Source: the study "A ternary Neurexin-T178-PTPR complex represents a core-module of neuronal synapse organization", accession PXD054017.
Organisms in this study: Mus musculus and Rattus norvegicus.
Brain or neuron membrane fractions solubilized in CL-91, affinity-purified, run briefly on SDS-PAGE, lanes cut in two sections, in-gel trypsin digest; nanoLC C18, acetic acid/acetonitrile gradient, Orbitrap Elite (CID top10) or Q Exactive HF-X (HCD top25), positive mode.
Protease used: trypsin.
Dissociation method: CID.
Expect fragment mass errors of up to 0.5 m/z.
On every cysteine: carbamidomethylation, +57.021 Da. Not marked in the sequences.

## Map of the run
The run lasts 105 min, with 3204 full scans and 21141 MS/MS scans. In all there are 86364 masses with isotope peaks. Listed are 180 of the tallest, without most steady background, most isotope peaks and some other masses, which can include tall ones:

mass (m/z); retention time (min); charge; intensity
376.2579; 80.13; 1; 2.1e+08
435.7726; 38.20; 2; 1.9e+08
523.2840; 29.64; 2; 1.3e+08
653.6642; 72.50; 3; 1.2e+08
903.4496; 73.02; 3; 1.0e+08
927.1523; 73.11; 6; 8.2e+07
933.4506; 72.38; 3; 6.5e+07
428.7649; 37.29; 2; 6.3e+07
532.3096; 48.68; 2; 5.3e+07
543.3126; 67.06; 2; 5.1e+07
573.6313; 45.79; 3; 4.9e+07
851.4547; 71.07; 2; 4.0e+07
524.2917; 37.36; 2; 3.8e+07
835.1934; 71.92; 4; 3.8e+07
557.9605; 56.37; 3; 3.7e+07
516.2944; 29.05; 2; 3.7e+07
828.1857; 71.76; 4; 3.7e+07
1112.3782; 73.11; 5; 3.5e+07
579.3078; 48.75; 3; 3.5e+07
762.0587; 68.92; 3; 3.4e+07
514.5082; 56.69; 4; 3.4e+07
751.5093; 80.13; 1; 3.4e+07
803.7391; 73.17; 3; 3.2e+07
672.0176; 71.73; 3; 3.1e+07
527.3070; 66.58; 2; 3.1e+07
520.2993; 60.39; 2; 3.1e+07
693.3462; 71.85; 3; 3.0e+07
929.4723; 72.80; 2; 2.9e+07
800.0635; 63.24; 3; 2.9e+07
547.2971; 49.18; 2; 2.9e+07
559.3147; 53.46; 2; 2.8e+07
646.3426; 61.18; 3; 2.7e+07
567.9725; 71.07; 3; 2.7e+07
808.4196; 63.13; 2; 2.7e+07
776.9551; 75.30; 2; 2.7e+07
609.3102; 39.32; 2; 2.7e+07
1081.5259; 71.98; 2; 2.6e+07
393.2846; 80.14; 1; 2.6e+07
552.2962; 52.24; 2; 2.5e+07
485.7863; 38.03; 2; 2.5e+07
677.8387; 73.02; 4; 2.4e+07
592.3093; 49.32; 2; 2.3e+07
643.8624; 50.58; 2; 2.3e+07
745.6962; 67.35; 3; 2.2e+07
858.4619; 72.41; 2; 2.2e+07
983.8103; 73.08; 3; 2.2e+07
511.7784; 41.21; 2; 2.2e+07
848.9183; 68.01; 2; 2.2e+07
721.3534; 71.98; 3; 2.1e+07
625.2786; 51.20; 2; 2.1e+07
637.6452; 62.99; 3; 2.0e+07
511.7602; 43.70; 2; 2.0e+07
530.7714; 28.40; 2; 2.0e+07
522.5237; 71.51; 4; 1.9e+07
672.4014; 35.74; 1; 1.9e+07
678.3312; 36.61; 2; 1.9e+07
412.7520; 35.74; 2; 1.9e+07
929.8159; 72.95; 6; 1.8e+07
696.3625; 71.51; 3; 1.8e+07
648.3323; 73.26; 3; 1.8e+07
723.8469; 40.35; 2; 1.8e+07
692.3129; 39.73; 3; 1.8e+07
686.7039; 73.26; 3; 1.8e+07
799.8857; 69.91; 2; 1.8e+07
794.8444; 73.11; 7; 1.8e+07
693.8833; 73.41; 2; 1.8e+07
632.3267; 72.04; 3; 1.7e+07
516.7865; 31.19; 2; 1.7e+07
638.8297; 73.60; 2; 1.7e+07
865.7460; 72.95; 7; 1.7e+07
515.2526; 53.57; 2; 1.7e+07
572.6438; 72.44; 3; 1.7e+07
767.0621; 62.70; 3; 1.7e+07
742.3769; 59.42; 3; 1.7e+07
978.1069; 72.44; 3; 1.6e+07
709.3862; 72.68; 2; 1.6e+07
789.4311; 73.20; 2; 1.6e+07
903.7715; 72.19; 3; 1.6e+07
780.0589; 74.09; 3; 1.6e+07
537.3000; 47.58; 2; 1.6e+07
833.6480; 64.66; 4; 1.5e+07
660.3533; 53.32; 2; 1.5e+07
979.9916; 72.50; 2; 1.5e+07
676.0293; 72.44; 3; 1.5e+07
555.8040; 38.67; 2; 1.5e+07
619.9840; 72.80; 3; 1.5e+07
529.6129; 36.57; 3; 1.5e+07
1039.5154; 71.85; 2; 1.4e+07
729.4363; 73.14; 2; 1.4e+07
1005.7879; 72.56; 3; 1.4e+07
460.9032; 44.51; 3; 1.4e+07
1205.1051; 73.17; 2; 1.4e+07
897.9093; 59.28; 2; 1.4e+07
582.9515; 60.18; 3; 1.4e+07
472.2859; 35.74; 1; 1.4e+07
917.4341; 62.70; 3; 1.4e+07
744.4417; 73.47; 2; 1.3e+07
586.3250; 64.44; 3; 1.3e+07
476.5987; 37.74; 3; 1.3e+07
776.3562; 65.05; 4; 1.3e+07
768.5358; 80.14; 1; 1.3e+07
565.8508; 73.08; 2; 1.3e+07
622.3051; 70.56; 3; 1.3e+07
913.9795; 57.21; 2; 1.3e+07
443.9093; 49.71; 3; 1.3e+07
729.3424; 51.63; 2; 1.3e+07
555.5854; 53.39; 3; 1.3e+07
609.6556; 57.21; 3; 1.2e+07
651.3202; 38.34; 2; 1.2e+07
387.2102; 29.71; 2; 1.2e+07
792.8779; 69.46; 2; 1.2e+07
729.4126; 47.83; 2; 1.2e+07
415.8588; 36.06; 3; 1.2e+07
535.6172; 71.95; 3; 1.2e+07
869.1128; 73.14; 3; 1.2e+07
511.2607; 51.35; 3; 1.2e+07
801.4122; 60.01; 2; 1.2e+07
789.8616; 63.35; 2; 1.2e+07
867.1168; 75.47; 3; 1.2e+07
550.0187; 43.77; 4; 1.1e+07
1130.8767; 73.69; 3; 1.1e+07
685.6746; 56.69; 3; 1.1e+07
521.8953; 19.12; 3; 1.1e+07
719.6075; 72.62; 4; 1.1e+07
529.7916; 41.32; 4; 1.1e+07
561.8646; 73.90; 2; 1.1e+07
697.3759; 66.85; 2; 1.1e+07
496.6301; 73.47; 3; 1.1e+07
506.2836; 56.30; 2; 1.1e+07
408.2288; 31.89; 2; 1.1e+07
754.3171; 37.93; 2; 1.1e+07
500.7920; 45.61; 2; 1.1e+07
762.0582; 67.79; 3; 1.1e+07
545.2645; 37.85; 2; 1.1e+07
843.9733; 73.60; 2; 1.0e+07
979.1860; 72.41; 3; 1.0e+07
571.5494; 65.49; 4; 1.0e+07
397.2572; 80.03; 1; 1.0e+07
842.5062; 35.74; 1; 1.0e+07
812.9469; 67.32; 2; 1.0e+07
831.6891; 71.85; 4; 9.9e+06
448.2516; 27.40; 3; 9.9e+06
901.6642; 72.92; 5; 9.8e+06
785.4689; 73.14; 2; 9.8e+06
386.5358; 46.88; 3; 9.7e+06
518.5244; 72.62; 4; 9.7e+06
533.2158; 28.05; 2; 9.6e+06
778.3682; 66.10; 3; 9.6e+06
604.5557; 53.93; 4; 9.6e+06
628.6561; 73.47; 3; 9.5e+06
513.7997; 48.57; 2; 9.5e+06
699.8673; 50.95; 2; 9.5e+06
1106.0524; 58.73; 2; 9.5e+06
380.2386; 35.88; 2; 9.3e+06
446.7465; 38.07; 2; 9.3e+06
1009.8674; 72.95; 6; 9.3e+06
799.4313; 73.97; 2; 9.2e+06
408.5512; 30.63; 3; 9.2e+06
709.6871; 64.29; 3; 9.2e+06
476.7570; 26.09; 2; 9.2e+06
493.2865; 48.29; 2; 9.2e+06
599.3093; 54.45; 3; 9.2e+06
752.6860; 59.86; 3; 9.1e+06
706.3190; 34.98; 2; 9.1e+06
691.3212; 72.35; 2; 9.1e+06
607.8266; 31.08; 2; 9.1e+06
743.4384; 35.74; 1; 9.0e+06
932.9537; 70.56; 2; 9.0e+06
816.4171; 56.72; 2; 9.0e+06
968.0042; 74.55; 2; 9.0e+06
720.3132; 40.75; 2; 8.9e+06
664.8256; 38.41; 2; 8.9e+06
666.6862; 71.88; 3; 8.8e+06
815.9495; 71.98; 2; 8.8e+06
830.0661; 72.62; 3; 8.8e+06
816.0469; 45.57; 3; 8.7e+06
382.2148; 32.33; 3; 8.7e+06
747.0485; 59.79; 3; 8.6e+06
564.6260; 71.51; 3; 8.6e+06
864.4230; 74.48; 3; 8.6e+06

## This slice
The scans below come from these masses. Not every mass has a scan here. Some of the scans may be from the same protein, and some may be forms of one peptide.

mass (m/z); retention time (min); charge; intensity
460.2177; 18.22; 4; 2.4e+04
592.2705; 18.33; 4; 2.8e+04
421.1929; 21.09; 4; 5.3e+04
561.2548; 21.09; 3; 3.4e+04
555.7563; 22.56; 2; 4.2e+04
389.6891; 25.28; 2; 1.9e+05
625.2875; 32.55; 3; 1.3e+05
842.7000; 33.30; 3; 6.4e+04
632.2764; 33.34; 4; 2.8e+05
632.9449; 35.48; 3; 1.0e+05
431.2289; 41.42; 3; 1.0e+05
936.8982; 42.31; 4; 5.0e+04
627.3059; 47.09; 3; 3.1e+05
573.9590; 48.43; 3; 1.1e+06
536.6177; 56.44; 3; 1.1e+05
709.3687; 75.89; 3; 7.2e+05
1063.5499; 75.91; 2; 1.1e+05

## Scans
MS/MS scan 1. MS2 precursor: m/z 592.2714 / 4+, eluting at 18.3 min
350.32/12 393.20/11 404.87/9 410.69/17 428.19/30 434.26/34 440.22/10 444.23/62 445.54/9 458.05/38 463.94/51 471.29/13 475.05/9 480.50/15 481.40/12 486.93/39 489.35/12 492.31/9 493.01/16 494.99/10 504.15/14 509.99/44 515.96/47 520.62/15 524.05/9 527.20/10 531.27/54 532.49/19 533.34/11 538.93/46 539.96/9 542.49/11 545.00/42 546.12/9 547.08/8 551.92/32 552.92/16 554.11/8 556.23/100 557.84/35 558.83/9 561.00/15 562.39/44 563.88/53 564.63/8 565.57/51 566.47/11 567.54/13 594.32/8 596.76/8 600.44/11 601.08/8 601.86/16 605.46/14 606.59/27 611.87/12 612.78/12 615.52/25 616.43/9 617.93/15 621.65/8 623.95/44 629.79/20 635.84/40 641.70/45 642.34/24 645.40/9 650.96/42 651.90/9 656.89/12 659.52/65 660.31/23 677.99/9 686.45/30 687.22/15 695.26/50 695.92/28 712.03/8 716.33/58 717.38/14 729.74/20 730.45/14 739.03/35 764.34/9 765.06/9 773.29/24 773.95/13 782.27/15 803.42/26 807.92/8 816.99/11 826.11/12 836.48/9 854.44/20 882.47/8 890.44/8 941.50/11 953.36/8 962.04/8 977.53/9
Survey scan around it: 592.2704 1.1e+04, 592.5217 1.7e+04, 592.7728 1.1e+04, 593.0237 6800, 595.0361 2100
Peptide matches:
1. QHEGHGVAESNTAASSSGQSPATR | strong, 90%
Assigned peaks:
  444.23 y(4)
  531.27 y(5)
  659.52 y(6)
  716.33 y(7)
  803.42 y(8)
  890.44 y(9)
  977.53 y(10)
  695.26 b(14) 2+
  739.03 b(15) 2+
  782.27 b(16) 2+
  826.11 b(17) 2+
  854.44 b(18) 2+
  962.04 b(20) 2+
  641.70 b(20) 3+
  717.38 y(7) isotope

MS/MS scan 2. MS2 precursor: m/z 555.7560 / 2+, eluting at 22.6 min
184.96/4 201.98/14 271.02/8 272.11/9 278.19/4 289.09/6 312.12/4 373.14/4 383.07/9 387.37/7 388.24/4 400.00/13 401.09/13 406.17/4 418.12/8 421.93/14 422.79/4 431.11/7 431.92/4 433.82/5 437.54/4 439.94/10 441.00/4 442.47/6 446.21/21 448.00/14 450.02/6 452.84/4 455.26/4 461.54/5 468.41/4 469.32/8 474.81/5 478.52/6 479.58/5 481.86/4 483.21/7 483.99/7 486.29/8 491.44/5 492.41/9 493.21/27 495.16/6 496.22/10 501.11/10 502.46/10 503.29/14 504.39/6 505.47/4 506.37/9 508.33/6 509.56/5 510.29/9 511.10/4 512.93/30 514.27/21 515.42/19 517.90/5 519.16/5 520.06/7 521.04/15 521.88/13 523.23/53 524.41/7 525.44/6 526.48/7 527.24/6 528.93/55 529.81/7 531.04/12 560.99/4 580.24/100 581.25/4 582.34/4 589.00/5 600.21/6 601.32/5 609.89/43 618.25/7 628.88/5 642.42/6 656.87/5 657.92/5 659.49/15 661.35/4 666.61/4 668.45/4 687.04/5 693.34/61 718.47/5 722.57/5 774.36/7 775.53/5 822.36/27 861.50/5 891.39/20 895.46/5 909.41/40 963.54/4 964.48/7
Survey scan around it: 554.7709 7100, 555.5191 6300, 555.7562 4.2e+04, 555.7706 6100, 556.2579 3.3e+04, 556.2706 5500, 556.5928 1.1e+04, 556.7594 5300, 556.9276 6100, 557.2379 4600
Peptide matches:
1. SNSEISSQMK | very strong, 99%
Assigned peaks:
  278.19 y(2)
  406.17 y(3)
  493.21 y(4)
  580.24 y(5)
  693.34 y(6)
  822.36 y(7)
  909.41 y(8)
  201.98 b(2)
  289.09 b(3)
  418.12 b(4)
  618.25 b(6)
  891.39 y(8)-H2O
  446.21 y(8)-H2O 2+
  184.96 b(2)-NH3
  271.02 b(3)-H2O
  272.11 b(3)-NH3
  401.09 b(4)-NH3
  514.27 b(5)-NH3
  600.21 b(6)-H2O
  503.29 y(9)-H2O 2+ or a(5)
  581.25 y(5) isotope

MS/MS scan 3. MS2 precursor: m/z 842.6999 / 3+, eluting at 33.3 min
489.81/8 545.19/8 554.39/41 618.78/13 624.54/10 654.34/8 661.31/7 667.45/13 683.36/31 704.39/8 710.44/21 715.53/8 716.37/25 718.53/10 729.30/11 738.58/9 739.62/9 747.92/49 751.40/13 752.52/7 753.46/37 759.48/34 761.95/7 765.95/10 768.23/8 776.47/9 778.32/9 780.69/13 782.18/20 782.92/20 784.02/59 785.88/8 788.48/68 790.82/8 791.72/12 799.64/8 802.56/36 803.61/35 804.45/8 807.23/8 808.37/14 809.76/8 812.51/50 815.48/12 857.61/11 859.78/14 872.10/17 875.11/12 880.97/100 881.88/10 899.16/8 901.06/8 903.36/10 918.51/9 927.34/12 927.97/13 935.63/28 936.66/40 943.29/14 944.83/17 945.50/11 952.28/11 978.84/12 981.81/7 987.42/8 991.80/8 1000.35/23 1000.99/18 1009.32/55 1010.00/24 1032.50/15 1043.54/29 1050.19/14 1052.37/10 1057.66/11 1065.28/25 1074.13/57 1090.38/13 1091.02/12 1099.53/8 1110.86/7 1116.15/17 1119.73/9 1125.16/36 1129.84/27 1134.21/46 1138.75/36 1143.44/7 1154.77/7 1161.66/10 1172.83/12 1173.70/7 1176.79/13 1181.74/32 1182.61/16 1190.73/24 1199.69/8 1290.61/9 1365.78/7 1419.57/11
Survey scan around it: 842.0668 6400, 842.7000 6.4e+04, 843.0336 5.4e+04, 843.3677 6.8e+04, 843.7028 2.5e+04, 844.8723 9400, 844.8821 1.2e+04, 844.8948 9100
Peptide matches:
1. YSEEEQHEEEEERPTNYSIK | very strong, 99%
Assigned peaks:
  489.81 y(8) 2+
  554.39 y(9) 2+
  618.78 y(10) 2+
  1365.78 y(11)
  683.36 y(11) 2+
  747.92 y(12) 2+
  812.51 y(13) 2+
  880.97 y(14) 2+
  1074.13 y(17) 2+
  1138.75 y(18) 2+
  759.48 y(18) 3+
  788.48 y(19) 3+
  903.36 b(7)
  1032.50 b(8)
  1290.61 b(10)
  1419.57 b(11)
  710.44 b(11) 2+
  1134.21 b(18) 2+
  1190.73 b(19) 2+
  1143.44 b(9)-H2O
  1125.16 b(18)-H2O 2+
  1009.32 y(16) 2+ or b(16) 2+
  1181.74 b(19)-H2O 2+ or y(19) 2+

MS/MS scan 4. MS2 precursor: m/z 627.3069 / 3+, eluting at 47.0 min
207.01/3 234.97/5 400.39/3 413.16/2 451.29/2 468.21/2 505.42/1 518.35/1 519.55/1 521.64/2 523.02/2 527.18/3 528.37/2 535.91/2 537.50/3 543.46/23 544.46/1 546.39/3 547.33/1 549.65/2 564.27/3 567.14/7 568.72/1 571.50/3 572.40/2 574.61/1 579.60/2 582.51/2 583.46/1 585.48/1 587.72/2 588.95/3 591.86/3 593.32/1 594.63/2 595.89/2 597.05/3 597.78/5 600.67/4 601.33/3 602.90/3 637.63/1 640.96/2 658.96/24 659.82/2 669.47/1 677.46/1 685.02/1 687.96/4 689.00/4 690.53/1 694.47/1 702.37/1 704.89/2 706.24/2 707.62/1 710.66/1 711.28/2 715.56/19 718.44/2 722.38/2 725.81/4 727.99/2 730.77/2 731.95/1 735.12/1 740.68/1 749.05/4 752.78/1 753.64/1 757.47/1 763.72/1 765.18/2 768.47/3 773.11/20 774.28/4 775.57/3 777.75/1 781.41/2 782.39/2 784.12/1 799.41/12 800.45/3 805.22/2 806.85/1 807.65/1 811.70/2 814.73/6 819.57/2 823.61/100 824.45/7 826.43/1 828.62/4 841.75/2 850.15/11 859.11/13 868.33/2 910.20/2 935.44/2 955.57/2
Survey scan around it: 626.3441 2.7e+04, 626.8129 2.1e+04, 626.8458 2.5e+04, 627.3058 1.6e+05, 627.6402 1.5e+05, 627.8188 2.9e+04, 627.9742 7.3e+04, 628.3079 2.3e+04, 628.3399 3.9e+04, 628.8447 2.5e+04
Peptide matches:
1. YATDISSSQKPSFSFSK | very strong, 99%
Assigned peaks:
  799.41 y(7)
  658.96 y(12) 2+
  715.56 y(13) 2+
  773.11 y(14) 2+
  823.61 y(15) 2+
  859.11 y(16) 2+
  564.27 b(5)
  543.46 y(15)-H2O 3+
  850.15 y(16)-H2O 2+
  935.44 b(9)-H2O
  800.45 y(7) isotope

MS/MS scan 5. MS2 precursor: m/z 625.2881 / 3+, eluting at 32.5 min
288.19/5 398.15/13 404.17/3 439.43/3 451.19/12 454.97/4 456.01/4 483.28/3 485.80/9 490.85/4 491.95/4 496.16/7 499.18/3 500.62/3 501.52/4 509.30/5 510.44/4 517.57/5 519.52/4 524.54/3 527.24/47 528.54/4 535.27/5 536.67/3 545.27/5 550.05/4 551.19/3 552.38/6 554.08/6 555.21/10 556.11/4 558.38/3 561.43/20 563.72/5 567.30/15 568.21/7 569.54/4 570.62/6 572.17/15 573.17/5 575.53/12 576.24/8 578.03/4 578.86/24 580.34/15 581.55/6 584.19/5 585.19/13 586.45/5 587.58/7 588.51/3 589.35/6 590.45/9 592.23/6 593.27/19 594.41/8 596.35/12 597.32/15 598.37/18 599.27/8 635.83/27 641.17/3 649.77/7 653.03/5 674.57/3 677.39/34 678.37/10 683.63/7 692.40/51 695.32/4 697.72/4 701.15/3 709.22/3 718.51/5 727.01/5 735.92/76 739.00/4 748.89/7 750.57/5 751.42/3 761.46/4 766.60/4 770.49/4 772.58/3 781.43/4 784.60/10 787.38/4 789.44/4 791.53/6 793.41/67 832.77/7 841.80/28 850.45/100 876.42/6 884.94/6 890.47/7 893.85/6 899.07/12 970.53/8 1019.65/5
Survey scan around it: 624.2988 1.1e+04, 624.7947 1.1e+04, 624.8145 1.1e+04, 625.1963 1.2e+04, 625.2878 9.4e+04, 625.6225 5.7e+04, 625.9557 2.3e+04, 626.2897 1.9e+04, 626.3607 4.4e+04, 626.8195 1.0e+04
Peptide matches:
1. SSNDSLNSVTSSDGYGKR | very strong, 99%
Assigned peaks:
  580.34 y(5)
  695.32 y(6)
  970.53 y(9)
  485.80 y(9) 2+
  578.86 y(11) 2+
  635.83 y(12) 2+
  692.40 y(13) 2+
  735.92 y(14) 2+
  793.41 y(15) 2+
  596.35 y(17) 3+
  404.17 b(4)
  590.45 b(12) 2+
  677.39 y(6)-H2O
  784.60 y(15)-H2O 2+
  850.45 y(16) 2+ or b(17) 2+
  678.37 y(6)-H2O isotope

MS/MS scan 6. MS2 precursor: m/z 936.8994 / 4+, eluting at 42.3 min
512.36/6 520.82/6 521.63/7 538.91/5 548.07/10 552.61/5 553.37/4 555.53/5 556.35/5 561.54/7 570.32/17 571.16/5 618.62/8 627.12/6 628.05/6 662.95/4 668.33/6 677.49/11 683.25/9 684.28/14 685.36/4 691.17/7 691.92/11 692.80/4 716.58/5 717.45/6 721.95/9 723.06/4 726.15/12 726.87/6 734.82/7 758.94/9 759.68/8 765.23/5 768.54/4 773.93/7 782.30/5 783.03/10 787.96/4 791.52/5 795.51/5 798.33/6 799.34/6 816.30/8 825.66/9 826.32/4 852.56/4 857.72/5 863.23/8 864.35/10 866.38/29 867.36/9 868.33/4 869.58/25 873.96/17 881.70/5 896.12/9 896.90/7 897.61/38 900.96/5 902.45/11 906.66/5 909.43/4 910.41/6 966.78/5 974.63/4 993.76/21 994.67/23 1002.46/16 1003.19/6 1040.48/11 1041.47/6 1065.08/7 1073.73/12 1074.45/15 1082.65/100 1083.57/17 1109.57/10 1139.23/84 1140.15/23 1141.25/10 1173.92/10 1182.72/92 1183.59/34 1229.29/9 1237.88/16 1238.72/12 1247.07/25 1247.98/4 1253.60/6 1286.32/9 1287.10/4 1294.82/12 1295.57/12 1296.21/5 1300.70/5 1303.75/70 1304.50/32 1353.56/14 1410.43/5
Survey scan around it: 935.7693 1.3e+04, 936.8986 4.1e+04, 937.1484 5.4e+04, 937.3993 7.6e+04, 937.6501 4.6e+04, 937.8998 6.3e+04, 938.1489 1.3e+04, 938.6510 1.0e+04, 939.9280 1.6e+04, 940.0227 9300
Peptide matches:
1. MGSSHAINQNVNQSLCQEDDYEDDKPTNYSER | very strong, 99%
Assigned peaks:
  668.33 y(5)
  866.38 y(7)
  1109.57 y(9)
  1353.56 y(11)
  677.49 y(11) 2+
  758.94 y(12) 2+
  816.30 y(13) 2+
  873.96 y(14) 2+
  1002.46 y(16) 2+
  721.95 y(17) 3+
  1139.23 y(18) 2+
  1182.72 y(19) 2+
  1303.75 y(21) 2+
  869.58 y(21) 3+
  684.28 b(7)
  798.33 b(8)
  1040.48 b(10)
  570.32 b(11) 2+
  1253.60 b(12)
  734.82 b(14) 2+
  1082.65 y(17) 2+ or y(27) 3+
  685.36 b(7) isotope
  867.36 y(7) isotope
  1041.47 b(10) isotope

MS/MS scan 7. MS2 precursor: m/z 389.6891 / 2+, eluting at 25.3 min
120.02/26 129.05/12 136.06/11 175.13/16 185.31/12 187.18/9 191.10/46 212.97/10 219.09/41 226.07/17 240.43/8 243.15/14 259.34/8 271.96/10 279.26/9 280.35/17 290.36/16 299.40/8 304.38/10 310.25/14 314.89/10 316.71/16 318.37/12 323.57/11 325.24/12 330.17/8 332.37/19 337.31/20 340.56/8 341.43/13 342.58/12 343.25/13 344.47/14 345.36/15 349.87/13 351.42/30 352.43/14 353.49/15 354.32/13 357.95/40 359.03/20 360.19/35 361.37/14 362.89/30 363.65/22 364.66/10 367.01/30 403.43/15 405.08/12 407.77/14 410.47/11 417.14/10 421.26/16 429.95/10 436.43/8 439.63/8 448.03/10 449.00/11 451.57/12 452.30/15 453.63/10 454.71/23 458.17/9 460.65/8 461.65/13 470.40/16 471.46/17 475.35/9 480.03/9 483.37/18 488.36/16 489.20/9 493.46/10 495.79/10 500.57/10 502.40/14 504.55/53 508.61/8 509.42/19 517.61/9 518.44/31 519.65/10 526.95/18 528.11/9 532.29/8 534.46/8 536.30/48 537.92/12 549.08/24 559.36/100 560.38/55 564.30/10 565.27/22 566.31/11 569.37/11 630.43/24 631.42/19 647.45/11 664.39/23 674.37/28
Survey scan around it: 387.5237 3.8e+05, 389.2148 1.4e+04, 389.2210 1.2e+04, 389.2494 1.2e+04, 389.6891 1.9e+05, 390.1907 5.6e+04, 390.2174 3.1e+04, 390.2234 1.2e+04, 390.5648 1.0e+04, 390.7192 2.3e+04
Peptide matches: no peptide assigned

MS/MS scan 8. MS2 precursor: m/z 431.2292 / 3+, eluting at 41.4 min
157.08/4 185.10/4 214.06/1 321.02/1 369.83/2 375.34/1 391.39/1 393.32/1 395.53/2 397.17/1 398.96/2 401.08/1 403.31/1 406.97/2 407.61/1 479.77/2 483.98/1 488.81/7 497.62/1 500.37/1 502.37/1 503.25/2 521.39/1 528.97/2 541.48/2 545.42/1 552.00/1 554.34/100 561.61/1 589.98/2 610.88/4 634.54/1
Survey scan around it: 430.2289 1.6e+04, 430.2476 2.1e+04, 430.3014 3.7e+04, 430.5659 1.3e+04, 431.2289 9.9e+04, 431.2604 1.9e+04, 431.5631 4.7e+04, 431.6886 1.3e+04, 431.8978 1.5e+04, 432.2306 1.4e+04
Peptide matches:
1. ALMECALEVKK | strong, 90%
Assigned peaks:
  488.81 y(8) 2+
  554.34 y(9) 2+
  610.88 y(10) 2+
  185.10 b(2)
  157.08 a(2)

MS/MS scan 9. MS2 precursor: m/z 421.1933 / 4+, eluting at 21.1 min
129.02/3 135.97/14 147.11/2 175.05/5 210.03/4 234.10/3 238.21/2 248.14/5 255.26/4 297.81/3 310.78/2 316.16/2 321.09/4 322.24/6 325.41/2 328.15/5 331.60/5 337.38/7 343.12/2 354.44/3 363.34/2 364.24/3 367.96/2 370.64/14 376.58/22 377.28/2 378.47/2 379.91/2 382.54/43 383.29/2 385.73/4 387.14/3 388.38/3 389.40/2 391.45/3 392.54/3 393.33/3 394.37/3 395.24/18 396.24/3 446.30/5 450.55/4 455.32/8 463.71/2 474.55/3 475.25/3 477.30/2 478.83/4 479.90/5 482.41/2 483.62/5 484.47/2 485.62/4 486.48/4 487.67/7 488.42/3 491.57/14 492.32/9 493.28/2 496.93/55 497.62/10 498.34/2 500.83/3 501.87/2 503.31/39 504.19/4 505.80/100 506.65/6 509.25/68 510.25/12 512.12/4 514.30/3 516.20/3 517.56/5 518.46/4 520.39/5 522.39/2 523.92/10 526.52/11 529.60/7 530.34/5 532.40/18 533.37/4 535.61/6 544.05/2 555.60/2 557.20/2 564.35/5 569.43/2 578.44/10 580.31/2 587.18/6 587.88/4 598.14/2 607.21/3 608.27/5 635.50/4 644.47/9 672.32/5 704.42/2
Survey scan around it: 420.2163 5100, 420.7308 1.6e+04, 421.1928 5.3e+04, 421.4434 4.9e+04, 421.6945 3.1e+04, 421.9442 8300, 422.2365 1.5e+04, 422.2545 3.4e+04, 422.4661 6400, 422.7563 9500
Peptide matches:
1. SSASHTHSNTYNFTK | very strong, 99%
Assigned peaks:
  248.14 y(2)
  395.24 y(3)
  509.25 y(4)
  672.32 y(5)
  503.31 y(13) 3+
  532.40 y(14) 3+
  175.05 b(2)
  505.80 b(10) 2+
  644.47 b(12) 2+
  492.32 y(4)-NH3
  496.93 b(10)-H2O 2+
  578.44 b(11)-H2O 2+
  135.97 Imm-Y
  396.24 y(3) isotope
  493.28 y(4)-NH3 isotope
  510.25 y(4) isotope

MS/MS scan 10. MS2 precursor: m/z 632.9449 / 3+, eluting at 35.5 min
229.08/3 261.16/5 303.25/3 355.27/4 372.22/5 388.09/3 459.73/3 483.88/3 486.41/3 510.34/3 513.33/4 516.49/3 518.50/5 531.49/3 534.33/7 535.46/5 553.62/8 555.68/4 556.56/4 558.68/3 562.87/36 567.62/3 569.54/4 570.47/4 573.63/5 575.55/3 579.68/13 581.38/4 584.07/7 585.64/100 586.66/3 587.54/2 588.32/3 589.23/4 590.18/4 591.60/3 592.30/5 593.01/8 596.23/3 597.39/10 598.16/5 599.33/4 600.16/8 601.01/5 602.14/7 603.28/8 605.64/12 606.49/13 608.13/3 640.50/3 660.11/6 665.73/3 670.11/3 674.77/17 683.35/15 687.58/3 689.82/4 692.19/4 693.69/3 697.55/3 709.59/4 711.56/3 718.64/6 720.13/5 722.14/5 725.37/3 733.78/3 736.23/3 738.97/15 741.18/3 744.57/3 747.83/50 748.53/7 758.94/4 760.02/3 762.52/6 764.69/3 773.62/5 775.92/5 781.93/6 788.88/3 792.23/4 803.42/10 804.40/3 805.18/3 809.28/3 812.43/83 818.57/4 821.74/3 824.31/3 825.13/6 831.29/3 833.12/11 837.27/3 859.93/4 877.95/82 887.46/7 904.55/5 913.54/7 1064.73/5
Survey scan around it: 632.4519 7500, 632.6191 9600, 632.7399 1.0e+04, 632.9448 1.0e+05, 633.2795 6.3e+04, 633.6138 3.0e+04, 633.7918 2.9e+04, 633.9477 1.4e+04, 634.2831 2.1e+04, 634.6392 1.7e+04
Peptide matches:
1. AAMEEQLGTCQDMEKR | very strong, 99%
Assigned peaks:
  303.25 y(2)
  562.87 y(9) 2+
  683.35 y(11) 2+
  747.83 y(12) 2+
  812.43 y(13) 2+
  877.95 y(14) 2+
  585.64 y(14) 3+
  738.97 y(12)-H2O 2+
  803.42 y(13)-H2O 2+
  579.68 y(14)-H2O 3+
  674.77 y(11)-NH3 2+ or y(11)-H2O 2+

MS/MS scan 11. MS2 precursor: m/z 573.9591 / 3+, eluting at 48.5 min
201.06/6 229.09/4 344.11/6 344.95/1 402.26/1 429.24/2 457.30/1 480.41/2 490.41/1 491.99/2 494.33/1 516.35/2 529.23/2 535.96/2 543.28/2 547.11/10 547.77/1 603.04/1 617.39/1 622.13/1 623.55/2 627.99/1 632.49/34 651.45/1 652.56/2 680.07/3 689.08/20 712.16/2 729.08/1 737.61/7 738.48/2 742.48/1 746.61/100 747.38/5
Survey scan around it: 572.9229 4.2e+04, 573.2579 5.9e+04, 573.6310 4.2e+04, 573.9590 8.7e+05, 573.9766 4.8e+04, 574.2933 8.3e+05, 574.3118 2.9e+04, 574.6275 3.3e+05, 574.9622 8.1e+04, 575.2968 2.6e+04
Peptide matches:
1. KEEM[+15.9949]KALQGQSGELR | moderate, 80%
Assigned peaks:
  689.08 y(6)
  746.61 y(7)
  543.28 y(5)-H2O

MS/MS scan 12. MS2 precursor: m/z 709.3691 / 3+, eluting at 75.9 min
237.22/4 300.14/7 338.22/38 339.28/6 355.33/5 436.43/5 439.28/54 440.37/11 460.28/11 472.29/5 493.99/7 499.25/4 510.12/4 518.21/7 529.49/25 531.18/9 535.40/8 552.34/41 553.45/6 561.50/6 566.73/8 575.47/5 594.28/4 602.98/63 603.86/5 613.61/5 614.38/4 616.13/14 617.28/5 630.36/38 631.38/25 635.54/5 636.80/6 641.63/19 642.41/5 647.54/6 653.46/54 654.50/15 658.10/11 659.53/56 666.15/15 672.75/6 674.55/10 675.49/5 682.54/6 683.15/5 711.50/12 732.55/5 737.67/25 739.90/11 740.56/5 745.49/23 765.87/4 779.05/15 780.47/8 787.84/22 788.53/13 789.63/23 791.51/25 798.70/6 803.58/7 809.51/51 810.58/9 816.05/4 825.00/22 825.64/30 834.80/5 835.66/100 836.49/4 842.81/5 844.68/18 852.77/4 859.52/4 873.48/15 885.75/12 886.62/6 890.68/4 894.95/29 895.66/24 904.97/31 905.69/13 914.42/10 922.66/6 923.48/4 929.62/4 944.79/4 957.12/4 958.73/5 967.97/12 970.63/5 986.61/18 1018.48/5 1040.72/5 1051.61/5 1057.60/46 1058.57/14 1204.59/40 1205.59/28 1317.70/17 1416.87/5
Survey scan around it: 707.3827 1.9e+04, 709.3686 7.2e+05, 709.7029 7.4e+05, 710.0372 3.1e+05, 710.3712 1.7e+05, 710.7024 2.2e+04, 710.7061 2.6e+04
Peptide matches:
1. ADICAVDGALAFLVGTLTYR | very strong, 99%
Assigned peaks:
  338.22 y(2)
  439.28 y(3)
  552.34 y(4)
  653.46 y(5)
  809.51 y(7)
  922.66 y(8)
  798.70 y(15) 2+
  914.42 y(17) 2+
  970.63 y(18) 2+
  300.14 b(3)
  460.28 b(4)
  531.18 b(5)
  630.36 b(6)
  745.49 b(7)
  873.48 b(9)
  986.61 b(10)
  1057.60 b(11)
  529.49 b(11) 2+
  1204.59 b(12)
  602.98 b(12) 2+
  1317.70 b(13)
  659.53 b(13) 2+
  1416.87 b(14)
  737.67 b(15) 2+
  787.84 b(16) 2+
  844.68 b(17) 2+
  894.95 b(18) 2+
  791.51 y(7)-H2O
  1051.61 y(9)-H2O
  789.63 y(15)-H2O 2+
  825.00 y(16)-H2O 2+
  779.05 b(16)-H2O 2+
  835.66 b(17)-H2O 2+
  535.40 y(9) 2+ or y(4)-NH3
  440.37 y(3) isotope
  553.45 y(4) isotope
  654.50 y(5) isotope
  810.58 y(7) isotope
  923.48 y(8) isotope
  1058.57 b(11) isotope
  1205.59 b(12) isotope

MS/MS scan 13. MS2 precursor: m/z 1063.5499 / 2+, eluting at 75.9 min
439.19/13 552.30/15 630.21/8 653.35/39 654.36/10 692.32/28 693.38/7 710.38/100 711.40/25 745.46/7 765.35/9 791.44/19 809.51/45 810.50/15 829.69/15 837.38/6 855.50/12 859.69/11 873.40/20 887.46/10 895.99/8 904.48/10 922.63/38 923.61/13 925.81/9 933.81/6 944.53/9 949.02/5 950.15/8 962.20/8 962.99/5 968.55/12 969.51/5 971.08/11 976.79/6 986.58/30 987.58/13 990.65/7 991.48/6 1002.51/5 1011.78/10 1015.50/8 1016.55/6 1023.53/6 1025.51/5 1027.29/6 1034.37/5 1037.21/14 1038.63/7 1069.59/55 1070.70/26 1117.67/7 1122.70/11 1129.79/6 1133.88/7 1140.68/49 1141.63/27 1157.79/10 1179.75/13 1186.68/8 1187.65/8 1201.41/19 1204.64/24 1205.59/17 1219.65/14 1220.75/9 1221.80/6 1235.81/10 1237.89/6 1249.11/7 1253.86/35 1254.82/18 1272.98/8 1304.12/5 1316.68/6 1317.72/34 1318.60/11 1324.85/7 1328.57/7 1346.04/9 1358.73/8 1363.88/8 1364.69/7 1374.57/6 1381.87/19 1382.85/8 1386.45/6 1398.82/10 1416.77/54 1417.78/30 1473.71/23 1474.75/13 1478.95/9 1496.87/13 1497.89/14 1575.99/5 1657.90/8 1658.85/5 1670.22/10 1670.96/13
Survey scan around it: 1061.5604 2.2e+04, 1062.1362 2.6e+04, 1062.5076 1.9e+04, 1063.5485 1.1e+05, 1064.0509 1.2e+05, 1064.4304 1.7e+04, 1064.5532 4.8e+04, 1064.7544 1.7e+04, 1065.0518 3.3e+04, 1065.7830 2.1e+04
The same neutral mass as scan 12, at another charge and at about the same time. Shared peaks include scan 12's b(12), b(13), b(14), y(3), y(4), y(5), y(7) and y(8).
Peptide matches:
1. ADICAVDGALAFLVGTLTYR | very strong, 99%
Assigned peaks:
  439.19 y(3)
  552.30 y(4)
  653.35 y(5)
  710.38 y(6)
  809.51 y(7)
  922.63 y(8)
  1069.59 y(9)
  1140.68 y(10)
  1253.86 y(11)
  1324.85 y(12)
  1381.87 y(13)
  1496.87 y(14)
  630.21 b(6)
  745.46 b(7)
  873.40 b(9)
  986.58 b(10)
  1204.64 b(12)
  1317.72 b(13)
  1416.77 b(14)
  1473.71 b(15)
  1122.70 y(10)-H2O
  1235.81 y(11)-H2O
  855.50 b(9)-H2O
  968.55 b(10)-H2O
  1186.68 b(12)-H2O
  1398.82 b(14)-H2O
  654.36 y(5) isotope
  711.40 y(6) isotope
  810.50 y(7) isotope
  923.61 y(8) isotope
  987.58 b(10) isotope
  1070.70 y(9) isotope
  1141.63 y(10) isotope
  1205.59 b(12) isotope
  1254.82 y(11) isotope
  1318.60 b(13) isotope
  1382.85 y(13) isotope
  1417.78 b(14) isotope
  1474.75 b(15) isotope
  1497.89 y(14) isotope

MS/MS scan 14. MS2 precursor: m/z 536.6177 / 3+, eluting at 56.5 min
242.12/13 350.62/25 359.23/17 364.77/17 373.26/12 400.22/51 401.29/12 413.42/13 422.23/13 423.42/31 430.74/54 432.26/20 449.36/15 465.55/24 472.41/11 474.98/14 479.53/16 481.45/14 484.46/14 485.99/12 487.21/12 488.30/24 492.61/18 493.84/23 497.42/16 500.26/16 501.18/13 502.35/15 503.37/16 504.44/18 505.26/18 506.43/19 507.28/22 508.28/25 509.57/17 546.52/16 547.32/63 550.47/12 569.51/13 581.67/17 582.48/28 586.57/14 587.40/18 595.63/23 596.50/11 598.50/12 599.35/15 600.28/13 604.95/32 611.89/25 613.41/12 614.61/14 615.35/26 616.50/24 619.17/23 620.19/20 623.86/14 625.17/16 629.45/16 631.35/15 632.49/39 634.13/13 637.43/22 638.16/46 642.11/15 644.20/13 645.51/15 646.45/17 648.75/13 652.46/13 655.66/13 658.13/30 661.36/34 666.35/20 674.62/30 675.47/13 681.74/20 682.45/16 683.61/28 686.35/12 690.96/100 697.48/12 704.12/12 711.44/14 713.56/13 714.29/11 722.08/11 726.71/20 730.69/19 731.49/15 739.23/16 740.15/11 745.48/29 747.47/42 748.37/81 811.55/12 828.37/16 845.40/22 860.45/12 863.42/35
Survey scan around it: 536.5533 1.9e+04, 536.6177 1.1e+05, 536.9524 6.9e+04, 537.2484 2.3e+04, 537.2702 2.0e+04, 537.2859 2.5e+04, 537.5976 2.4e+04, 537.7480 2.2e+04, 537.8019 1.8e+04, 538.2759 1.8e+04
Peptide matches:
1. LKEFNLDSNFPGVK | very strong, 99%
Assigned peaks:
  400.22 y(4)
  547.32 y(5)
  661.36 y(6)
  748.37 y(7)
  863.42 y(8)
  432.26 y(8) 2+
  242.12 b(2)
  745.48 b(6)
  860.45 b(7)
  430.74 b(7) 2+
  604.95 b(10) 2+
  500.26 b(4)-H2O
  615.35 b(5)-NH3
  401.29 y(4) isotope

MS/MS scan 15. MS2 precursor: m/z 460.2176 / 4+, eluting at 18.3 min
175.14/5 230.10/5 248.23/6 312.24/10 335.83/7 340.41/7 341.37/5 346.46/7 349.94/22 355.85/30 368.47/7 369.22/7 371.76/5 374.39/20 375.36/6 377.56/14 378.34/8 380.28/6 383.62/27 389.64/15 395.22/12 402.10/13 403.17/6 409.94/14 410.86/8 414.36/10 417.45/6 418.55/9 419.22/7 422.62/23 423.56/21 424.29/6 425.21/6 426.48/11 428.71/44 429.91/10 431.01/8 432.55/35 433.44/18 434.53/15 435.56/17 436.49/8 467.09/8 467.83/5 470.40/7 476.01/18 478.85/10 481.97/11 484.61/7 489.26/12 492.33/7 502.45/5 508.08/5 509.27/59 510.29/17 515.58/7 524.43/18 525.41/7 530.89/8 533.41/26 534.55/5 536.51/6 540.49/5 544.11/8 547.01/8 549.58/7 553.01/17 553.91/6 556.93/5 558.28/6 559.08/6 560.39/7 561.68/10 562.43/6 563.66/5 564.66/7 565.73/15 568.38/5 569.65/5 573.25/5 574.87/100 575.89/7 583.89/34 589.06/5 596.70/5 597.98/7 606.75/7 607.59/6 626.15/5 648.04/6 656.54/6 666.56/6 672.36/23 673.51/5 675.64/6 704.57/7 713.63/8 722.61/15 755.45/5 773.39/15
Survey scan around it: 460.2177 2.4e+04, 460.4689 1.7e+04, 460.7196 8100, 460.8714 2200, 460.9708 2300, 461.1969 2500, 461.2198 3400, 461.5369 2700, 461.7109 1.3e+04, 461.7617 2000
Against scan 9, the neutral mass is about 156.10 Da heavier. The peaks in common include that scan's y(2), y(3), y(4) and y(5). Shifted by that mass, divided by the ion's charge: that scan's b(10) 2+ to 583.89 (b(11) 2+ here), b(12) 2+ to 722.61 (b(13) 2+ here).
Peptide matches:
1. RSSASHTHSNTYNFTK | very strong, 99%
Assigned peaks:
  248.23 y(2)
  395.22 y(3)
  509.27 y(4)
  672.36 y(5)
  773.39 y(6)
  402.10 b(4)
  489.26 b(5)
  432.55 b(8) 2+
  533.41 b(10) 2+
  583.89 b(11) 2+
  722.61 b(13) 2+
  524.43 b(10)-H2O 2+
  574.87 b(11)-H2O 2+
  510.29 y(4) isotope
  673.51 y(5) isotope

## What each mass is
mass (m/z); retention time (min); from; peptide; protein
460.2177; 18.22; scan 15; RSSASHTHSNTYNFTK; Apc
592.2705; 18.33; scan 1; QHEGHGVAESNTAASSSGQSPATR; Apc
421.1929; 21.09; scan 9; SSASHTHSNTYNFTK; Apc
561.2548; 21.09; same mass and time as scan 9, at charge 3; SSASHTHSNTYNFTK; Apc
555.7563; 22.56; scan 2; SNSEISSQMK; Apc
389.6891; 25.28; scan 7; unknown; -
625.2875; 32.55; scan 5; SSNDSLNSVTSSDGYGKR; Apc
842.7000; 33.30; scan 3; YSEEEQHEEEEERPTNYSIK; Apc
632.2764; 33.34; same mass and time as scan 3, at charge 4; YSEEEQHEEEEERPTNYSIK; Apc
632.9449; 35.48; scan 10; AAMEEQLGTCQDMEKR; Apc
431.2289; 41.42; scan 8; ALMECALEVKK; Apc
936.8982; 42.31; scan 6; MGSSHAINQNVNQSLCQEDDYEDDKPTNYSER; Apc
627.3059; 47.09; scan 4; YATDISSSQKPSFSFSK; Apc
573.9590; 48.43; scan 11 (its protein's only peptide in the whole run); KEEM[+15.9949]KALQGQSGELR (uncertain); Cep104, if the peptide is right (rests on one peptide)
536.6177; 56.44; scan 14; LKEFNLDSNFPGVK; Apc
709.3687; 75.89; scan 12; ADICAVDGALAFLVGTLTYR; Apc
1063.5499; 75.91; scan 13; ADICAVDGALAFLVGTLTYR; Apc

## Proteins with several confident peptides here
- Scans 1, 2, 3, 4, 5, 6, 8, 9, 10, 12, 13, 14 and 15: 12 peptides of Adenomatous polyposis coli protein (Apc, Q61315). These scans cover residues 71-84, 196-211, 258-281, 569-579, 602-621, 922-937, 957-974, 1113-1164, 1182-1198 and 2205-2214 of its 2845 residues.